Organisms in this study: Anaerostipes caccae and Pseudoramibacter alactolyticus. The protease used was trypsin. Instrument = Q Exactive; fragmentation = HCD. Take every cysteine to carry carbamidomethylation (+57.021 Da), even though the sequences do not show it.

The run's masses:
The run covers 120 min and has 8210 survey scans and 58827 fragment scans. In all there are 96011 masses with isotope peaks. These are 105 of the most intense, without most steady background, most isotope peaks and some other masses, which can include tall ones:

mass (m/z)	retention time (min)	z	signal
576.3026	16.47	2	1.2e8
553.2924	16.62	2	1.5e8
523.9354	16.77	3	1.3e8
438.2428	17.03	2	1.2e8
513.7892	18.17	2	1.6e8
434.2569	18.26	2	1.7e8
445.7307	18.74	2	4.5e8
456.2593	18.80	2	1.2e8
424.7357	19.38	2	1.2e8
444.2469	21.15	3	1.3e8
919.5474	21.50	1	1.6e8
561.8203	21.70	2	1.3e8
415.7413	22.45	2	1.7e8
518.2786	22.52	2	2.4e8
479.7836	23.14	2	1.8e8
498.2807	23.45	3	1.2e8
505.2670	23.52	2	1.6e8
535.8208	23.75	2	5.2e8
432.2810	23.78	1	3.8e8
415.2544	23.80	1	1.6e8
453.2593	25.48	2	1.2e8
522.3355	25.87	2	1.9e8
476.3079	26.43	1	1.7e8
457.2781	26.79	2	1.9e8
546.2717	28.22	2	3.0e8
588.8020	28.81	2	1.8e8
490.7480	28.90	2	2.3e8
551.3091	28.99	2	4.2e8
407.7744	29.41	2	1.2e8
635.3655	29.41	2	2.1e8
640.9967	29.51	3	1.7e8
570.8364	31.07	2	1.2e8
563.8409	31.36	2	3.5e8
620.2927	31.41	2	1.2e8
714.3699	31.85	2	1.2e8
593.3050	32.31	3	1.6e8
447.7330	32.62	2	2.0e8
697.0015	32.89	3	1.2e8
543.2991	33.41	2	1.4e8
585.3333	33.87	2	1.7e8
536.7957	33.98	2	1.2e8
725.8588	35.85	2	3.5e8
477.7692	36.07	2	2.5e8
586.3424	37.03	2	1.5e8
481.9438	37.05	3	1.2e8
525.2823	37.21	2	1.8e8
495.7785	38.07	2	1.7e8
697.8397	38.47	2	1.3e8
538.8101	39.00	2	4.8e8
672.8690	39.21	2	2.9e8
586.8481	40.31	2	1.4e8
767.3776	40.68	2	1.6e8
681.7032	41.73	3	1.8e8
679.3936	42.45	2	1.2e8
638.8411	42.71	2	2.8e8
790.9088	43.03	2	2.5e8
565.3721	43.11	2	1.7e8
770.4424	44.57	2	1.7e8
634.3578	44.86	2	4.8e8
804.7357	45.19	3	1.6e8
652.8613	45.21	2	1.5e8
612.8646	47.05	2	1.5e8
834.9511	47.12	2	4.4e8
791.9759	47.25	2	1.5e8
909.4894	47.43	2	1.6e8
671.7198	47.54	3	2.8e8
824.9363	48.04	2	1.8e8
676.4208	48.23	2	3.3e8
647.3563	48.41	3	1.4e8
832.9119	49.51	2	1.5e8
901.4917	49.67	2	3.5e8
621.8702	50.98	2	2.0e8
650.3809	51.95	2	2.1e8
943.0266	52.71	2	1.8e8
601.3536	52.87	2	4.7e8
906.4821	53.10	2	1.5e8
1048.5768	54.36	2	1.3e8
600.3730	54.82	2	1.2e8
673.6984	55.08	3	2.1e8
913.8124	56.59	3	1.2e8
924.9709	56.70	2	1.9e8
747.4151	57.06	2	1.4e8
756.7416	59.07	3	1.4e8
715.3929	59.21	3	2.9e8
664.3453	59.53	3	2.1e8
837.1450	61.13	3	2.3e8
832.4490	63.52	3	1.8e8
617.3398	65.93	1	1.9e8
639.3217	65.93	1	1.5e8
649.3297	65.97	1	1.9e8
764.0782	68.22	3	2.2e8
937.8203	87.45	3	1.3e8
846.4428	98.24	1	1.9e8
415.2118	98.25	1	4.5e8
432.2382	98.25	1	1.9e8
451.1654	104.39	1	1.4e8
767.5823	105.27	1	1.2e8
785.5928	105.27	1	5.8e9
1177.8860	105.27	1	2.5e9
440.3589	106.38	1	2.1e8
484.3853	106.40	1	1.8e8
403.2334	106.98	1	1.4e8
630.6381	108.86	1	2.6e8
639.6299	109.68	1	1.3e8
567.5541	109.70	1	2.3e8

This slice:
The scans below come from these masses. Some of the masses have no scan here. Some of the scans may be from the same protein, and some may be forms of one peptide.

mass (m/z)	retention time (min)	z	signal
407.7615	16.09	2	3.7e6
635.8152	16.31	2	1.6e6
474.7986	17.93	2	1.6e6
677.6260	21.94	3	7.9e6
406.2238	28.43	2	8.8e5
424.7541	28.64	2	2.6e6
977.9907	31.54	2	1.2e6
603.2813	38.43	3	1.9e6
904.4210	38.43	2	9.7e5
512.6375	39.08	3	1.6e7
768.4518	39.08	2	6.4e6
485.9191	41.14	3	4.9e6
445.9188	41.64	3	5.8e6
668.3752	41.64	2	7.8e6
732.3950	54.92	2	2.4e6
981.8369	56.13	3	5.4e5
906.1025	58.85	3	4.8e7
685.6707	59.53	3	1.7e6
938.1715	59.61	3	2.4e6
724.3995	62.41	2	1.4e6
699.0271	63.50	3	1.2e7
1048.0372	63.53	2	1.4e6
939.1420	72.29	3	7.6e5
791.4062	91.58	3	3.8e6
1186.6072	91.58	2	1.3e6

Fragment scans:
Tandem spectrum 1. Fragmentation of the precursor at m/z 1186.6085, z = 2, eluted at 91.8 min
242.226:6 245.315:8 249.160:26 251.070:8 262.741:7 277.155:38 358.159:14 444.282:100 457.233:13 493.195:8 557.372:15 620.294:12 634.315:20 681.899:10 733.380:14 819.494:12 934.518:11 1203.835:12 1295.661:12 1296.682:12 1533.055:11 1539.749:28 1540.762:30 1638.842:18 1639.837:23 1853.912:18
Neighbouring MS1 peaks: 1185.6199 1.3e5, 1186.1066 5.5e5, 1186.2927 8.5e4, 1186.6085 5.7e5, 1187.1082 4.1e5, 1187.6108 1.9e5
Likeliest peptide: LYIEDVVDEFVDDYVIPTVK selected as M+1
Confidence in the match: good, 90%
Could also be: none close
From: Argininosuccinate synthase (argG, B0MCF7, Anaerostipes caccae)
Peak assignments:
- a2, 249.160
- b2, 277.155
- internal-IED, 358.159
- y4, 444.282
- internal-IEDV, 457.233
- internal-VDDY, 493.195
- y5, 557.372
- b5, 634.315
- b6, 733.380
- y7, 819.494
- y8, 934.518
- y13, 1539.749
- y13 M+1, 1540.762
- y14, 1638.842
- y14 M+1, 1639.837

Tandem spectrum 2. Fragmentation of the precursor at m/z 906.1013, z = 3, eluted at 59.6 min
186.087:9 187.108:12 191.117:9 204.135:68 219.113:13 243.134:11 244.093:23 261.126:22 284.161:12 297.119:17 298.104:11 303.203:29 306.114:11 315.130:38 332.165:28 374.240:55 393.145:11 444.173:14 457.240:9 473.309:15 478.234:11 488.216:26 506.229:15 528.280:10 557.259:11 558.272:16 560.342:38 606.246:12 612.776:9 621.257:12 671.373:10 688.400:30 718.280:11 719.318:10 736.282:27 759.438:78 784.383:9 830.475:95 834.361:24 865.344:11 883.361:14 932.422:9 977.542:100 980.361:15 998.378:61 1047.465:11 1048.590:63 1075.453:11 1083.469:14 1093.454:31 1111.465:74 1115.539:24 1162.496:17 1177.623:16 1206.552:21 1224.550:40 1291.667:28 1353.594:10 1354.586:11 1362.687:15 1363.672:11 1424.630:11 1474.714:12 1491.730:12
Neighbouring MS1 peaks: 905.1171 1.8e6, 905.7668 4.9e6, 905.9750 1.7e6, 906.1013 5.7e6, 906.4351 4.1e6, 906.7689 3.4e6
Likeliest peptide: no reliable match

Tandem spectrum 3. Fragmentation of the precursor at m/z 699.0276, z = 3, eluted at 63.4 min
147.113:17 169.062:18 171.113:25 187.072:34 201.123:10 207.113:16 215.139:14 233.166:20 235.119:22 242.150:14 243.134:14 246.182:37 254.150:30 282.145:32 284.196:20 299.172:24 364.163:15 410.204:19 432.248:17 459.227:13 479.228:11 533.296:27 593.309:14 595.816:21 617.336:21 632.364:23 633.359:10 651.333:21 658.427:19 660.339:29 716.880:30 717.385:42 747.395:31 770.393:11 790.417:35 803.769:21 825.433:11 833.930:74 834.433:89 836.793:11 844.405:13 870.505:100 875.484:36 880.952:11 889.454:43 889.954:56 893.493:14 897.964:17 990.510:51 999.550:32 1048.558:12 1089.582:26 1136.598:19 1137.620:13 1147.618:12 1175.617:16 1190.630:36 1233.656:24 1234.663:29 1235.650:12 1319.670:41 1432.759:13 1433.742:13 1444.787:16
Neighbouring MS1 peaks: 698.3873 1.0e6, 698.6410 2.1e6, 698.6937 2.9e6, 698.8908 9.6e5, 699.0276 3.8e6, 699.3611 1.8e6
Likeliest peptide: EGLQSFIETVDKDVTGEVK selected as M+1
Confidence in the match: firm, 99%
Could also be: none close
From: Argininosuccinate synthase (argG, B0MCF7, Anaerostipes caccae)
Peak assignments:
- y1, 147.113
- b2-H2O, 169.062
- internal-GL, 171.113
- b2, 187.072
- internal-TV, 201.123
- internal-IE-CO, 215.139
- internal-LQ, 242.150
- internal-IE, 243.134
- y2, 246.182
- b3-H2O, 282.145
- internal-GLQ, 299.172
- b4-H2O, 410.204
- y4, 432.248
- y5, 533.296
- y11^2, 595.816
- y6, 632.364
- y12-H2O^2, 651.333
- y12^2, 660.339
- y13^2, 716.880
- y13^2 M+1, 717.385
- y7, 747.395
- y14^2, 790.417
- y15^2, 833.930
- y15^2 M+1, 834.433
- y8, 875.484
- y16-NH3^2, 889.454
- y16-NH3^2 M+1, 889.954
- y16^2, 897.964
- y9, 990.510
- y10, 1089.582
- y11, 1190.630
- y12, 1319.670
- y13, 1432.759

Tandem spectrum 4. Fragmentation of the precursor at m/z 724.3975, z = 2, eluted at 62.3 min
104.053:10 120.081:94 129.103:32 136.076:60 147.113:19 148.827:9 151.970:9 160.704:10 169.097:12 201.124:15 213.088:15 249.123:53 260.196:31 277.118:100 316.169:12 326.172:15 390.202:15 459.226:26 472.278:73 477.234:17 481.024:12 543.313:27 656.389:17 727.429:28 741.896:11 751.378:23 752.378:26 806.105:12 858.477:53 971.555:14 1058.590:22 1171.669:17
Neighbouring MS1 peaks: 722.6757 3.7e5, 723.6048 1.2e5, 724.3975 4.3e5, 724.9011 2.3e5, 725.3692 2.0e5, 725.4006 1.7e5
Likeliest peptide: FELSIMALAPDIK
Confidence in the match: firm, 99%
Could also be: none close
From: Argininosuccinate synthase (argG, B0MCF7, Anaerostipes caccae)
Peak assignments:
- Imm-M, 104.053
- Imm-F, 120.081
- y1-H2O, 129.103
- y1, 147.113
- internal-AP, 169.097
- internal-LS, 201.124
- internal-PD, 213.088
- a2, 249.123
- y2, 260.196
- b2, 277.118
- internal-IMA, 316.169
- internal-PDI, 326.172
- b3, 390.202
- b4-H2O, 459.226
- y4, 472.278
- b4, 477.234
- y5, 543.313
- y7, 727.429
- y8, 858.477
- y9, 971.555
- y10, 1058.590
- y11, 1171.669

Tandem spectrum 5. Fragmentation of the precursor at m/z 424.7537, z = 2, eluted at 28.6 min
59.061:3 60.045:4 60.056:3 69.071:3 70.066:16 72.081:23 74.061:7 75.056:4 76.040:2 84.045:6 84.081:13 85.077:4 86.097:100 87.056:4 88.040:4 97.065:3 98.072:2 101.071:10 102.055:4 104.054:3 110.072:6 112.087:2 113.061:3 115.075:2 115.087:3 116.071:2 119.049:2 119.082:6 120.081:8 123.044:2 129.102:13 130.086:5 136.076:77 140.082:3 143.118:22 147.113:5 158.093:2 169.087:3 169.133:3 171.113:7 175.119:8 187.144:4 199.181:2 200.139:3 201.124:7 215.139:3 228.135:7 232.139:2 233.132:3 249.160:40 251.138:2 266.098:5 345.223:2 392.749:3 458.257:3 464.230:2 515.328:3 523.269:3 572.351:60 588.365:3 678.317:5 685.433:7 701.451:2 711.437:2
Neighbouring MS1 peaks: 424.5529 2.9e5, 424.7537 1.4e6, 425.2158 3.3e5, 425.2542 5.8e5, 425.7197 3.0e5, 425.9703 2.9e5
Likeliest peptide: YIGGILGR
Confidence in the match: firm, 98%
Could also be: none close
From: Aldose 1-epimerase (ANACAC_01001, B0MBI0, Anaerostipes caccae)
Peak assignments:
- Imm-L/I, 86.097
- Imm-R-NH3, 112.087
- Imm-Y, 136.076
- internal-IG-CO, 143.118
- y1-NH3, 158.093
- internal-IG, 171.113
- y1, 175.119
- internal-IGG, 228.135
- y2, 232.139
- a2, 249.160
- y3, 345.223
- y5, 515.328
- y6, 572.351
- y7, 685.433

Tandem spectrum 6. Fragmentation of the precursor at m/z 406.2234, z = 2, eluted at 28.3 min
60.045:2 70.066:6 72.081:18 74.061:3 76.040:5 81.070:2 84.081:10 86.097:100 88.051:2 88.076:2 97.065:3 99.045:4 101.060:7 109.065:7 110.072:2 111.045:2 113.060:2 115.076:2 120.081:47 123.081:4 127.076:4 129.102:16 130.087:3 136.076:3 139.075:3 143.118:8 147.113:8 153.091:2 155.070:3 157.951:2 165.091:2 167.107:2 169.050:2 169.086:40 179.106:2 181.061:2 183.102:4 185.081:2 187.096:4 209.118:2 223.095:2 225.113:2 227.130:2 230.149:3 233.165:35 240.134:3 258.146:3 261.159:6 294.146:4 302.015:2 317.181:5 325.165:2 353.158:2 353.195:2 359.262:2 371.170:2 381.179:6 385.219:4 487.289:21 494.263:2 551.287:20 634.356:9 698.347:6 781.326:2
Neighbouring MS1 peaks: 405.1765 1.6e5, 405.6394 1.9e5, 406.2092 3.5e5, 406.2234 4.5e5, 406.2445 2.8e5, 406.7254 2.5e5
Likeliest peptide: LFGLSM[+15.9949]K
Confidence in the match: firm, 99%
Could also be: none close
From: Argininosuccinate synthase (argG, B0MCF7, Anaerostipes caccae)
Peak assignments:
- Imm-S, 60.045
- Imm-K-NH3, 84.081
- Imm-L/I, 86.097
- Imm-F, 120.081
- y1-H2O, 129.102
- y1-NH3, 130.087
- y1, 147.113
- y2-CH4SO, 230.149
- a2, 233.165
- internal-GLS-H2O, 240.134
- internal-GLS, 258.146
- b2, 261.159
- y2, 294.146
- y3-CH4SO, 317.181
- y3, 381.179
- y5-CH4SO, 487.289
- y4, 494.263
- y5, 551.287
- y6-CH4SO, 634.356
- y6, 698.347

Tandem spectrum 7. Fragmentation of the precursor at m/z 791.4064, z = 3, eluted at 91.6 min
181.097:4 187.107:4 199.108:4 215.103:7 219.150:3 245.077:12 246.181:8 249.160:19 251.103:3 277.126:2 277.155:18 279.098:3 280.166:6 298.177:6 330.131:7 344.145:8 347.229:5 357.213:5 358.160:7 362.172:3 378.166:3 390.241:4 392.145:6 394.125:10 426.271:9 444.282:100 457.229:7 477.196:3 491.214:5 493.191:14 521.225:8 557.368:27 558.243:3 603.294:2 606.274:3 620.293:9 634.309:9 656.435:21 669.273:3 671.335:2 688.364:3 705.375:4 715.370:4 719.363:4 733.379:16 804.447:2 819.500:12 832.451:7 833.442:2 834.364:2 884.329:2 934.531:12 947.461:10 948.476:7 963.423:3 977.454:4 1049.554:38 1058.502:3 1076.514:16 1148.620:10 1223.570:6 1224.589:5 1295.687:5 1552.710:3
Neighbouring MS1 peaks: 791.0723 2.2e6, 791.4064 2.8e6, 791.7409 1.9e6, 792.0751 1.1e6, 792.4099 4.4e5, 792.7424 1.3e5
Likeliest peptide: LYIEDVVDEFVDDYVIPTVK selected as M+1
Confidence in the match: firm, 99%
Could also be: none close
From: Argininosuccinate synthase (argG, B0MCF7, Anaerostipes caccae)
Peak assignments:
- internal-PT-H2O, 181.097
- internal-DV-CO, 187.107
- internal-PT, 199.108
- internal-DV, 215.103
- internal-ED, 245.077
- y2, 246.181
- a2, 249.160
- internal-DY-CO, 251.103
- b2, 277.155
- internal-DY, 279.098
- internal-PTV-H2O, 280.166
- internal-PTV, 298.177
- internal-VDD, 330.131
- internal-EDV, 344.145
- y3, 347.229
- internal-IED, 358.160
- internal-FVD, 362.172
- internal-DYV, 378.166
- b3, 390.241
- internal-DEF, 392.145
- internal-DDY, 394.125
- y4-H2O, 426.271
- y4, 444.282
- internal-IEDV, 457.229
- internal-FVDD, 477.196
- internal-VDEF, 491.214
- internal-VDDY, 493.191
- internal-YIED, 521.225
- y5, 557.368
- b5, 634.309
- y6, 656.435
- b6-H2O, 715.370
- b6, 733.379
- a7, 804.447
- y7, 819.500
- b7, 832.451
- y8, 934.531
- b8, 947.461
- y9, 1049.554
- b9-H2O, 1058.502
- b9, 1076.514
- y10, 1148.620
- b10, 1223.570
- y11, 1295.687
- b13, 1552.710

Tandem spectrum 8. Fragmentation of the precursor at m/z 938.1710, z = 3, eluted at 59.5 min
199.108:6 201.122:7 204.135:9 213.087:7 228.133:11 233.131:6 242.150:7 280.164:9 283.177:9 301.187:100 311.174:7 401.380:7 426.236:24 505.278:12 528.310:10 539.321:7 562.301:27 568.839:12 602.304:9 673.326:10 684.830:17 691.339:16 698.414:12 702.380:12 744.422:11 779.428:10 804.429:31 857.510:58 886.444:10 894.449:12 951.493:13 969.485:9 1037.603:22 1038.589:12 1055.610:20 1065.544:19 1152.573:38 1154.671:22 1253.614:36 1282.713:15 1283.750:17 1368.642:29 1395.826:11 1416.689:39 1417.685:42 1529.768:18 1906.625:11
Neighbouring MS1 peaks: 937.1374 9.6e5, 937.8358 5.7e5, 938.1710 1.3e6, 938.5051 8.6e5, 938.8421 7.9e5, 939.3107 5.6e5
Likeliest peptide: KLTVSTNLPTVQLYTSNFLEGGFPGK selected as M+1
Confidence in the match: firm, 99%
Could also be: none close
From: Aldose 1-epimerase (ANACAC_01001, B0MBI0, Anaerostipes caccae)
Peak assignments:
- internal-PT, 199.108
- internal-TV, 201.122
- y2, 204.135
- internal-NL, 228.133
- internal-QL, 242.150
- y3-H2O, 283.177
- y3, 301.187
- internal-TNLP, 426.236
- y5, 505.278
- b10^2, 528.310
- internal-PTVQL, 539.321
- y6, 562.301
- b11-H2O^2, 568.839
- y7-H2O, 673.326
- y7, 691.339
- b13^2, 698.414
- internal-PTVQLY, 702.380
- b7, 744.422
- y8, 804.429
- b8, 857.510
- y9, 951.493
- y18-NH3^2, 969.485
- b10-H2O, 1037.603
- b10-NH3, 1038.589
- b10, 1055.610
- y10, 1065.544
- y11, 1152.573
- b11, 1154.671
- y12, 1253.614
- b13, 1395.826
- y13, 1416.689
- y13 M+1, 1417.685
- y14, 1529.768

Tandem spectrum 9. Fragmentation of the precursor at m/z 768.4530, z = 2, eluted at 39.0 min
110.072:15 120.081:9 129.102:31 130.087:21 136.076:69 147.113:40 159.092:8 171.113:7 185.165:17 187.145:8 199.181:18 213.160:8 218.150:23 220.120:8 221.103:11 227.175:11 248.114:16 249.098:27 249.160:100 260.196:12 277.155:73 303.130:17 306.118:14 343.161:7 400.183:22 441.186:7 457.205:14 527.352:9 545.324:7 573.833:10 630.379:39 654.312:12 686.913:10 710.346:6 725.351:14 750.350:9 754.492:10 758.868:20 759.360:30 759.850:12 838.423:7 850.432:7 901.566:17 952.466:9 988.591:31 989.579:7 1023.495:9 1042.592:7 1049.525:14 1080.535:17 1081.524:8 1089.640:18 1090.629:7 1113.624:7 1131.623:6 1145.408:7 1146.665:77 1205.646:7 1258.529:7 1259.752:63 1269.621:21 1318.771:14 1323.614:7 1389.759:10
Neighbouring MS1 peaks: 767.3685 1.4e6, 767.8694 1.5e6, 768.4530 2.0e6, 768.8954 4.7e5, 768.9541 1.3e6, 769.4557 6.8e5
Likeliest peptide: YLLGTSFARPVIAK
Confidence in the match: firm, 99%
Could also be: none close
From: Argininosuccinate synthase (argG, B0MCF7, Anaerostipes caccae)
Peak assignments:
- Imm-F, 120.081
- y1-H2O, 129.102
- y1-NH3, 130.087
- Imm-Y, 136.076
- y1, 147.113
- internal-LG, 171.113
- internal-VI-CO, 185.165
- internal-LL-CO, 199.181
- internal-VI, 213.160
- y2, 218.150
- internal-LL, 227.175
- a2, 249.160
- b2, 277.155
- y5, 527.352
- y10^2, 545.324
- y11^2, 573.833
- y12^2, 630.379
- y13^2, 686.913
- y7, 754.492
- y8, 901.566
- y9, 988.591
- y10, 1089.640
- y11, 1146.665
- y12, 1259.752
- b12, 1318.771

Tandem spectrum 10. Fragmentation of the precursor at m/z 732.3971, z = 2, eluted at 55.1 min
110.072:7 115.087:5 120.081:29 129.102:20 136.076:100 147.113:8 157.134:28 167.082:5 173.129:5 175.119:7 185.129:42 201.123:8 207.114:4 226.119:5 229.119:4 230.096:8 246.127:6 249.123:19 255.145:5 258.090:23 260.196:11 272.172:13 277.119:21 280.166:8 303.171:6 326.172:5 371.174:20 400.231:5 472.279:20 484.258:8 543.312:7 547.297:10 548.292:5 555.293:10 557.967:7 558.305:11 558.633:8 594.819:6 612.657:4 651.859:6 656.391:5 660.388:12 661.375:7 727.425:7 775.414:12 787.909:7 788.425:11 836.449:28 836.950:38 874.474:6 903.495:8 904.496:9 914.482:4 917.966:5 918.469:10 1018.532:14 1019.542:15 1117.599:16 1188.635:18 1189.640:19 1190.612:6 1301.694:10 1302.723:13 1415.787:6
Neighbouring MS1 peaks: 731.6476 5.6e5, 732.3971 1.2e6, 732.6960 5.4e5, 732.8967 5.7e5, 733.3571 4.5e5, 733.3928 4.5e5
Relative to scan 4, the neutral mass is about 16.00 Da heavier. Shared peaks include scan 4's b2, y1, y2, y4, y5 and y7. Moved by the same mass: scan 4's y8 to 874.474.
Likeliest peptide: FELSIM[+15.9949]ALAPDIK
Confidence in the match: firm, 99%
Could also be: none close
From: Argininosuccinate synthase (argG, B0MCF7, Anaerostipes caccae)
Peak assignments:
- Imm-F, 120.081
- y1-H2O, 129.102
- y1, 147.113
- a2, 249.123
- y2, 260.196
- b2, 277.119
- y4, 472.279
- y5, 543.312
- y6, 656.391
- y7, 727.425
- y8, 874.474

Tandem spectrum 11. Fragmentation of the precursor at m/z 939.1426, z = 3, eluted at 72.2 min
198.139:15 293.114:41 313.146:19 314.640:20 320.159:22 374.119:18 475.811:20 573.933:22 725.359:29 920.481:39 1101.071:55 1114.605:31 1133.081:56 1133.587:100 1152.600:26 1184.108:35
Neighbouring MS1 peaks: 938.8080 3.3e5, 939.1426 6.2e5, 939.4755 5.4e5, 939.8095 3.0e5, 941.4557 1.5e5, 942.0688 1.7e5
Likeliest peptide: GVYETPGGTILM[+15.9949]EAHQQLEELVLDR selected as M+1
Confidence in the match: tentative, 40%
Could also be: GVYETP[+15.9949]GGTILMEAHQQLEELVLDR selected as M+1 [speculative, 15%]; GVYETPGGTILMEAH[+15.9949]QQLEELVLDR selected as M+1 [speculative, 5%]; none of these [tentative, 40%]
The site of the modification is ambiguous.
From: Argininosuccinate synthase (argG, B0MCF7, Anaerostipes caccae), if the peptide is right
Peak assignments for the leading candidate:
- b3, 320.159
- y15^2, 920.481
- y9, 1114.605
- y20^2, 1133.081
- y20^2 M+1, 1133.587

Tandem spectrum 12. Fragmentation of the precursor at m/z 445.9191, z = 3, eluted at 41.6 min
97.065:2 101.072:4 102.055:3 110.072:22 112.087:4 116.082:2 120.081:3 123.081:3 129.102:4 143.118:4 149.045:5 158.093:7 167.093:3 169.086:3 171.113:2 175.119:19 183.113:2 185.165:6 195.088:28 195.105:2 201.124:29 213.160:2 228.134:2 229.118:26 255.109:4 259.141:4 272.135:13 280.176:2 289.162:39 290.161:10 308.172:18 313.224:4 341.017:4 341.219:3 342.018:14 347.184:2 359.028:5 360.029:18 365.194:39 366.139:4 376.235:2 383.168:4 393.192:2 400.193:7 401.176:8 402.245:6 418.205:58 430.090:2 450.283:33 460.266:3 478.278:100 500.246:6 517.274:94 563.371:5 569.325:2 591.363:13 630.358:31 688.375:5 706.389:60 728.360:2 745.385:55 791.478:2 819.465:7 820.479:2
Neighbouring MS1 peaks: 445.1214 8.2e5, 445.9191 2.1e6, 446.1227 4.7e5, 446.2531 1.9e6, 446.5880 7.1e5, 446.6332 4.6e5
Likeliest peptide: HGIGIIDIVENR
Confidence in the match: firm, 99%
Could also be: none close
From: Argininosuccinate synthase (argG, B0MCF7, Anaerostipes caccae)
Peak assignments:
- Imm-E, 102.055
- Imm-H, 110.072
- Imm-R-NH3, 112.087
- internal-GI-CO, 143.118
- y1-NH3, 158.093
- a2, 167.093
- internal-GI, 171.113
- y1, 175.119
- internal-IV-CO, 185.165
- b2, 195.088
- internal-ID-CO, 201.124
- internal-IV, 213.160
- internal-GIG, 228.134
- internal-ID, 229.118
- y4^2, 259.141
- y2-NH3, 272.135
- a3, 280.176
- y2, 289.162
- b3-H2O, 290.161
- b3, 308.172
- internal-GIGI, 341.219
- b4-H2O, 347.184
- b4, 365.194
- y3-H2O, 400.193
- y3-NH3, 401.176
- y3, 418.205
- a5, 450.283
- b5-H2O, 460.266
- b5, 478.278
- y4-NH3, 500.246
- y4, 517.274
- a6, 563.371
- b6, 591.363
- y5, 630.358
- b7-H2O, 688.375
- b7, 706.389
- y6-NH3, 728.360
- y6, 745.385

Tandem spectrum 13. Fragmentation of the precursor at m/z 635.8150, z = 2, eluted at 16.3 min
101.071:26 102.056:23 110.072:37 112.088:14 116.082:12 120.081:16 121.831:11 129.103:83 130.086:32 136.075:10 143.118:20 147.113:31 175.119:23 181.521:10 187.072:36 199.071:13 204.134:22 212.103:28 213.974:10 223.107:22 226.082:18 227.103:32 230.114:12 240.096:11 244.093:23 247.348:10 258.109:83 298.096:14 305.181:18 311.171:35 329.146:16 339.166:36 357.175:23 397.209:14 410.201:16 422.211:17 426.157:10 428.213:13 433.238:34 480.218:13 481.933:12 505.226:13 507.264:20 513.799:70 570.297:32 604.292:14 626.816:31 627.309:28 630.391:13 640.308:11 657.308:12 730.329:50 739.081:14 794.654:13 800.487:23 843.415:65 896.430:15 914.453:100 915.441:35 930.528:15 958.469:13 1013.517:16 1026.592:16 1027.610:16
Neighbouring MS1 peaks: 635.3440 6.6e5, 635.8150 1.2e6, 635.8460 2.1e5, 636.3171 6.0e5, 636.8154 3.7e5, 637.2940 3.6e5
Likeliest peptide: EGAVAICHGATGK
Confidence in the match: firm, 99%
Could also be: none close
From: Argininosuccinate synthase (argG, B0MCF7, Anaerostipes caccae)
Peak assignments:
- a1, 102.056
- Imm-H, 110.072
- y1-H2O, 129.103
- y1-NH3, 130.086
- y1, 147.113
- b2, 187.072
- y2, 204.134
- a3, 230.114
- b3-H2O, 240.096
- b3, 258.109
- internal-CH, 298.096
- y3, 305.181
- b4-H2O, 339.166
- b4, 357.175
- b5-H2O, 410.201
- y8^2, 422.211
- internal-CHGA, 426.157
- b5, 428.213
- y5, 433.238
- y10^2, 507.264
- y6, 570.297
- precursor-H2O^2, 626.816
- precursor-NH3^2, 627.309
- y7, 730.329
- y8, 843.415
- y9-H2O, 896.430
- y9, 914.453
- y10, 1013.517

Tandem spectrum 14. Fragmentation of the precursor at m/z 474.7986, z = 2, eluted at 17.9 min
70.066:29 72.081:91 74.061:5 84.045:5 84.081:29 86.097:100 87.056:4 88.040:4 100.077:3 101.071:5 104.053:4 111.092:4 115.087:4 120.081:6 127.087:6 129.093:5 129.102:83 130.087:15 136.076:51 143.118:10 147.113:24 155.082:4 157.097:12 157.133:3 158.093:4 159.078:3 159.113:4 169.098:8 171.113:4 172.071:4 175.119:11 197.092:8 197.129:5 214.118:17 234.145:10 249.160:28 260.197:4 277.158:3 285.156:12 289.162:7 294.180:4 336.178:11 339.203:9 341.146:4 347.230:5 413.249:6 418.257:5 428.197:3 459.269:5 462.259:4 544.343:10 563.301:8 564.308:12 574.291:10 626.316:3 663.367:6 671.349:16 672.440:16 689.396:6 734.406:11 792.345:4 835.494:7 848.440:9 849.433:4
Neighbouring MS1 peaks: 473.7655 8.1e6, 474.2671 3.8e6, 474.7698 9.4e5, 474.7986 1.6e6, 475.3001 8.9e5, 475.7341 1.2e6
Likeliest peptide: LYKGNIIK
Confidence in the match: fair, 65%
Could also be: none of these [speculative, 35%]
From: Argininosuccinate synthase (argG, B0MCF7, Anaerostipes caccae), if the peptide is right
Peak assignments:
- Imm-K-NH3, 84.081
- Imm-L/I, 86.097
- Imm-N, 87.056
- y1-H2O, 129.102
- y1-NH3, 130.087
- Imm-Y, 136.076
- y1, 147.113
- a2, 249.160
- y2, 260.197
- b2, 277.158
- internal-KGNI, 413.249
- y7^2, 418.257
- y5, 544.343
- y6, 672.440
- b6, 689.396
- y7, 835.494
Likely co-fragmented peptide: VNAVTDISK, 2+, precursor 473.77. Ions: b2 214.118, y2 234.145, b3 285.156, y3 347.230, y4 462.259, y5 563.301

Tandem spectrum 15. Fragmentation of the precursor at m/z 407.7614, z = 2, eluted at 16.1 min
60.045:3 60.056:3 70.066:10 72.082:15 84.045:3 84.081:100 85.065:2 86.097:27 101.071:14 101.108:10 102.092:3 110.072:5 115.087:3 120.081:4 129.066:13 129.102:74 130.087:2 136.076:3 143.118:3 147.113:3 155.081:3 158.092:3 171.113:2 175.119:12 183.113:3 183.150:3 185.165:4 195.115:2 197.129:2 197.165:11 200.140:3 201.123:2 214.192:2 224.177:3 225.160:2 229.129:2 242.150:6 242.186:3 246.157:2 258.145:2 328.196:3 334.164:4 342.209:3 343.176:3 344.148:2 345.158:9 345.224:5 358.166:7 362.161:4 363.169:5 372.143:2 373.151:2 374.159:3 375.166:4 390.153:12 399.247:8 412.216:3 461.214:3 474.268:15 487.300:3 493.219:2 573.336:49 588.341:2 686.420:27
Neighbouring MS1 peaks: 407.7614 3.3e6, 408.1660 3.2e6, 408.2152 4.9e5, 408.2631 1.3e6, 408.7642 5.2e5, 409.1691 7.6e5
Likeliest peptide: KLVEVAR
Confidence in the match: firm, 99%
Could also be: none close
From: Argininosuccinate synthase (argG, B0MCF7, Anaerostipes caccae)
Peak assignments:
- Imm-V, 72.082
- Imm-E-H2O, 84.045
- Imm-K-NH3, 84.081
- Imm-L/I, 86.097
- a1, 101.108
- y1-NH3, 158.092
- y1, 175.119
- a2, 214.192
- b2-H2O, 224.177
- b2-NH3, 225.160
- y2-NH3, 229.129
- b2, 242.186
- y2, 246.157
- y3-NH3, 328.196
- y3, 345.224
- precursor-NH3^2, 399.247
- y4, 474.268
- y5, 573.336
- y6, 686.420

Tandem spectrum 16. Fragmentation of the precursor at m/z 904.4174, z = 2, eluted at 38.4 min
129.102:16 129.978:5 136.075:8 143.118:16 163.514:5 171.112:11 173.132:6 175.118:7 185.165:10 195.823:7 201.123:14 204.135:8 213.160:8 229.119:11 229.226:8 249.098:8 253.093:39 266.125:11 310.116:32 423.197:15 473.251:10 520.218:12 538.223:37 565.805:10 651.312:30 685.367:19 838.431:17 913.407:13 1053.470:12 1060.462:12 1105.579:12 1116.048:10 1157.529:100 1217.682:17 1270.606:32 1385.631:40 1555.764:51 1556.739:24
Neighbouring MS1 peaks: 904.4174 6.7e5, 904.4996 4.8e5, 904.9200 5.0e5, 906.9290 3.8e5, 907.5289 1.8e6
Likeliest peptide: DHGIDLPFSAENSYSR
Confidence in the match: firm, 99%
Could also be: none close
From: Argininosuccinate synthase (argG, B0MCF7, Anaerostipes caccae)
Peak assignments:
- Imm-Y, 136.075
- internal-GI-CO, 143.118
- internal-GI, 171.112
- y1, 175.118
- internal-ID-CO, 201.123
- internal-ID, 229.119
- b2, 253.093
- b3, 310.116
- b4, 423.197
- b5-H2O, 520.218
- b5, 538.223
- b6, 651.312
- y8, 913.407
- y9, 1060.462
- y10, 1157.529
- y11, 1270.606
- y12, 1385.631
- y14, 1555.764

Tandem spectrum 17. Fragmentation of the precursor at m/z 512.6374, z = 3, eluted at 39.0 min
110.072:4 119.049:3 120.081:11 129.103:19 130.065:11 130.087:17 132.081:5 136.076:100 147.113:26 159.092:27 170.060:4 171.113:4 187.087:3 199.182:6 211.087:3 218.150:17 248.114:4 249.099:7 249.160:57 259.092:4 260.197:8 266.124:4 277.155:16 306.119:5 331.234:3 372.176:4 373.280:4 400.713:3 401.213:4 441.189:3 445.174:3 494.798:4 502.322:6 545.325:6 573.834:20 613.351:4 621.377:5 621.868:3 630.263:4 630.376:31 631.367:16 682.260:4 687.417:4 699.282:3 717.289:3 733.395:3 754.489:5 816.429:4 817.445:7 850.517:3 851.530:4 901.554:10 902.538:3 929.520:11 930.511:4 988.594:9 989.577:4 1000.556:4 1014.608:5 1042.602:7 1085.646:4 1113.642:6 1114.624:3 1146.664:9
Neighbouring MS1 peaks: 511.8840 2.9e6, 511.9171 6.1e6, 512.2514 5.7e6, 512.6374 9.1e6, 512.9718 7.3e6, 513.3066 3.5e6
The same neutral mass as scan 9, in a different charge state and at about the same time. Shared peaks include scan 9's y2, y7, y8, y9, y10^2, y11, y11^2 and y12^2.
Likeliest peptide: YLLGTSFARPVIAK
Confidence in the match: firm, 99%
Could also be: none close
From: Argininosuccinate synthase (argG, B0MCF7, Anaerostipes caccae)
Peak assignments:
- Imm-F, 120.081
- y1-H2O, 129.103
- y1-NH3, 130.087
- Imm-Y, 136.076
- y1, 147.113
- internal-LG, 171.113
- y2, 218.150
- a2, 249.160
- b2, 277.155
- y3, 331.234
- y9^2, 494.798
- y10^2, 545.325
- y11^2, 573.834
- y12-H2O^2, 621.377
- y12-NH3^2, 621.868
- y12^2, 630.376
- y7, 754.489
- y8, 901.554
- y9, 988.594
- y11, 1146.664

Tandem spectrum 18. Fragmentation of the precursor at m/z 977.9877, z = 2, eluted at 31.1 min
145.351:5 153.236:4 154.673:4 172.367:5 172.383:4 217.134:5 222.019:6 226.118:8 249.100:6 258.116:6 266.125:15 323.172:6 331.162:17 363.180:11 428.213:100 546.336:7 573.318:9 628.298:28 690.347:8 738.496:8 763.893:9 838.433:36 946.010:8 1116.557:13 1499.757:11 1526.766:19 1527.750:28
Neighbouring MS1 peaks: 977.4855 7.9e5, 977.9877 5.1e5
Likeliest peptide: unassigned

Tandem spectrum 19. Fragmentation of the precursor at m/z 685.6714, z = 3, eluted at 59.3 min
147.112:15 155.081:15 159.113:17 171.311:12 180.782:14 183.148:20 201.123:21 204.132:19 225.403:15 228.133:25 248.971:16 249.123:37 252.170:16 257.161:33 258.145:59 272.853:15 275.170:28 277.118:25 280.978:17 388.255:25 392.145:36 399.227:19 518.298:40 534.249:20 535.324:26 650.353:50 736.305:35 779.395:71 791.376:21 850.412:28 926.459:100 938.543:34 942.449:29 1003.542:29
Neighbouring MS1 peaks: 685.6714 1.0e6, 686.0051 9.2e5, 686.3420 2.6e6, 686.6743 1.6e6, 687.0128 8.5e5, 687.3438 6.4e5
Likeliest peptide: unassigned

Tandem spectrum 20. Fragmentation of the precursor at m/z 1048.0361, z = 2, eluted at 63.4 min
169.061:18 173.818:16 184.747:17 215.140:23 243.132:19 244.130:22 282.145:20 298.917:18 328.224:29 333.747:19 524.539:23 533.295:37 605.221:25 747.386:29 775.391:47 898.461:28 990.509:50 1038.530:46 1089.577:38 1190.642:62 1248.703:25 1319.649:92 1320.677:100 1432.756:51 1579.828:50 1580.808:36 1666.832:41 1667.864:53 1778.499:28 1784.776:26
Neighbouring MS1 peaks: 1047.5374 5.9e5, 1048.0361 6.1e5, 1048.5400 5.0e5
Likeliest peptide: EGLQSFIETVDKDVTGEVK selected as M+1
Confidence in the match: firm, 98%
Could also be: none close
From: Argininosuccinate synthase (argG, B0MCF7, Anaerostipes caccae)
Peak assignments:
- b2-H2O, 169.061
- internal-IE-CO, 215.140
- internal-IE, 243.132
- internal-DK, 244.130
- b3-H2O, 282.145
- y5, 533.295
- y7, 747.386
- b7, 775.391
- y9, 990.509
- precursor-H2O^2, 1038.530
- y10, 1089.577
- y11, 1190.642
- y12, 1319.649
- y13, 1432.756
- y14, 1579.828
- y15, 1666.832

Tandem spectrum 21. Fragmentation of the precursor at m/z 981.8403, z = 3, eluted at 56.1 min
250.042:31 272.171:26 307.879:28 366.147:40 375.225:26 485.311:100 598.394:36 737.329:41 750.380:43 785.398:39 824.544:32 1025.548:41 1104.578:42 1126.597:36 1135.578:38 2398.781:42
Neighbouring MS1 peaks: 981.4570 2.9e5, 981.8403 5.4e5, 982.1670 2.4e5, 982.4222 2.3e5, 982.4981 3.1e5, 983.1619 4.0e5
Likeliest peptide: M[+15.9949]AFGIDELTLSSNAEIGDVHEVIPIQK selected as M+1
Confidence in the match: tentative, 60%
Could also be: none of these [tentative, 40%]
From: Beta sliding clamp (dnaN, E6MIM8, Pseudoramibacter alactolyticus), if the peptide is right
Peak assignments:
- b3, 366.147
- y4, 485.311
- y5, 598.394
- y19^2, 1025.548

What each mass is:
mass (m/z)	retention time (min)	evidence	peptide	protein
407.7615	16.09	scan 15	KLVEVAR	argG
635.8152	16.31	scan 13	EGAVAICHGATGK	argG
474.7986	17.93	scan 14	LYKGNIIK (uncertain)	argG, if the peptide is right
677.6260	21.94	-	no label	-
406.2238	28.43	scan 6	LFGLSM[+15.9949]K	argG
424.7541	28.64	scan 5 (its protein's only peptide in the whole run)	YIGGILGR	Aldose 1-epimerase (B0MBI0) (rests on one peptide)
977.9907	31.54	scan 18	no label	-
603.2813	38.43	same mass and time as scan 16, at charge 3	DHGIDLPFSAENSYSR	argG
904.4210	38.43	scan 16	DHGIDLPFSAENSYSR	argG
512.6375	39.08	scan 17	YLLGTSFARPVIAK	argG
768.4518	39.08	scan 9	YLLGTSFARPVIAK	argG
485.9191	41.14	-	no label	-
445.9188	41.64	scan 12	HGIGIIDIVENR	argG
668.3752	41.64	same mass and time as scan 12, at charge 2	HGIGIIDIVENR	argG
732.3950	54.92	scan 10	FELSIM[+15.9949]ALAPDIK	argG
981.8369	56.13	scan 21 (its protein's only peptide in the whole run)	M[+15.9949]AFGIDELTLSSNAEIGDVHEVIPIQK selected as M+1 (uncertain)	dnaN, if the peptide is right (rests on one peptide)
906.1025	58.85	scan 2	no label	-
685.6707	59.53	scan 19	no label	-
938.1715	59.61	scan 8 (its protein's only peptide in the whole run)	KLTVSTNLPTVQLYTSNFLEGGFPGK selected as M+1	Aldose 1-epimerase (B0MBI0) (rests on one peptide)
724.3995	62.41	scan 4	FELSIMALAPDIK	argG
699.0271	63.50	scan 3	EGLQSFIETVDKDVTGEVK selected as M+1	argG
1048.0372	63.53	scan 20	EGLQSFIETVDKDVTGEVK selected as M+1	argG
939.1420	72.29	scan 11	GVYETPGGTILM[+15.9949]EAHQQLEELVLDR selected as M+1 (only a guess)	argG, if the peptide is right
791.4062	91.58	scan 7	LYIEDVVDEFVDDYVIPTVK selected as M+1	argG
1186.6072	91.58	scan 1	LYIEDVVDEFVDDYVIPTVK selected as M+1	argG

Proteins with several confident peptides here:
- Scans 1, 3, 4, 6, 7, 9, 10, 12, 13, 15, 16, 17 and 20: 9 peptides of Argininosuccinate synthase (argG, B0MCF7, Anaerostipes caccae). These scans cover residues 58-77, 86-106, 108-120, 127-139, 164-179, 255-266, 326-344 and 388-394 of its 405 residues. Scans 11 and 14 may belong here too.
- Scans 5 and 8: 2 peptides of Aldose 1-epimerase (ANACAC_01001, B0MBI0, Anaerostipes caccae). These scans cover residues 67-74 and 265-290 of its 342 residues.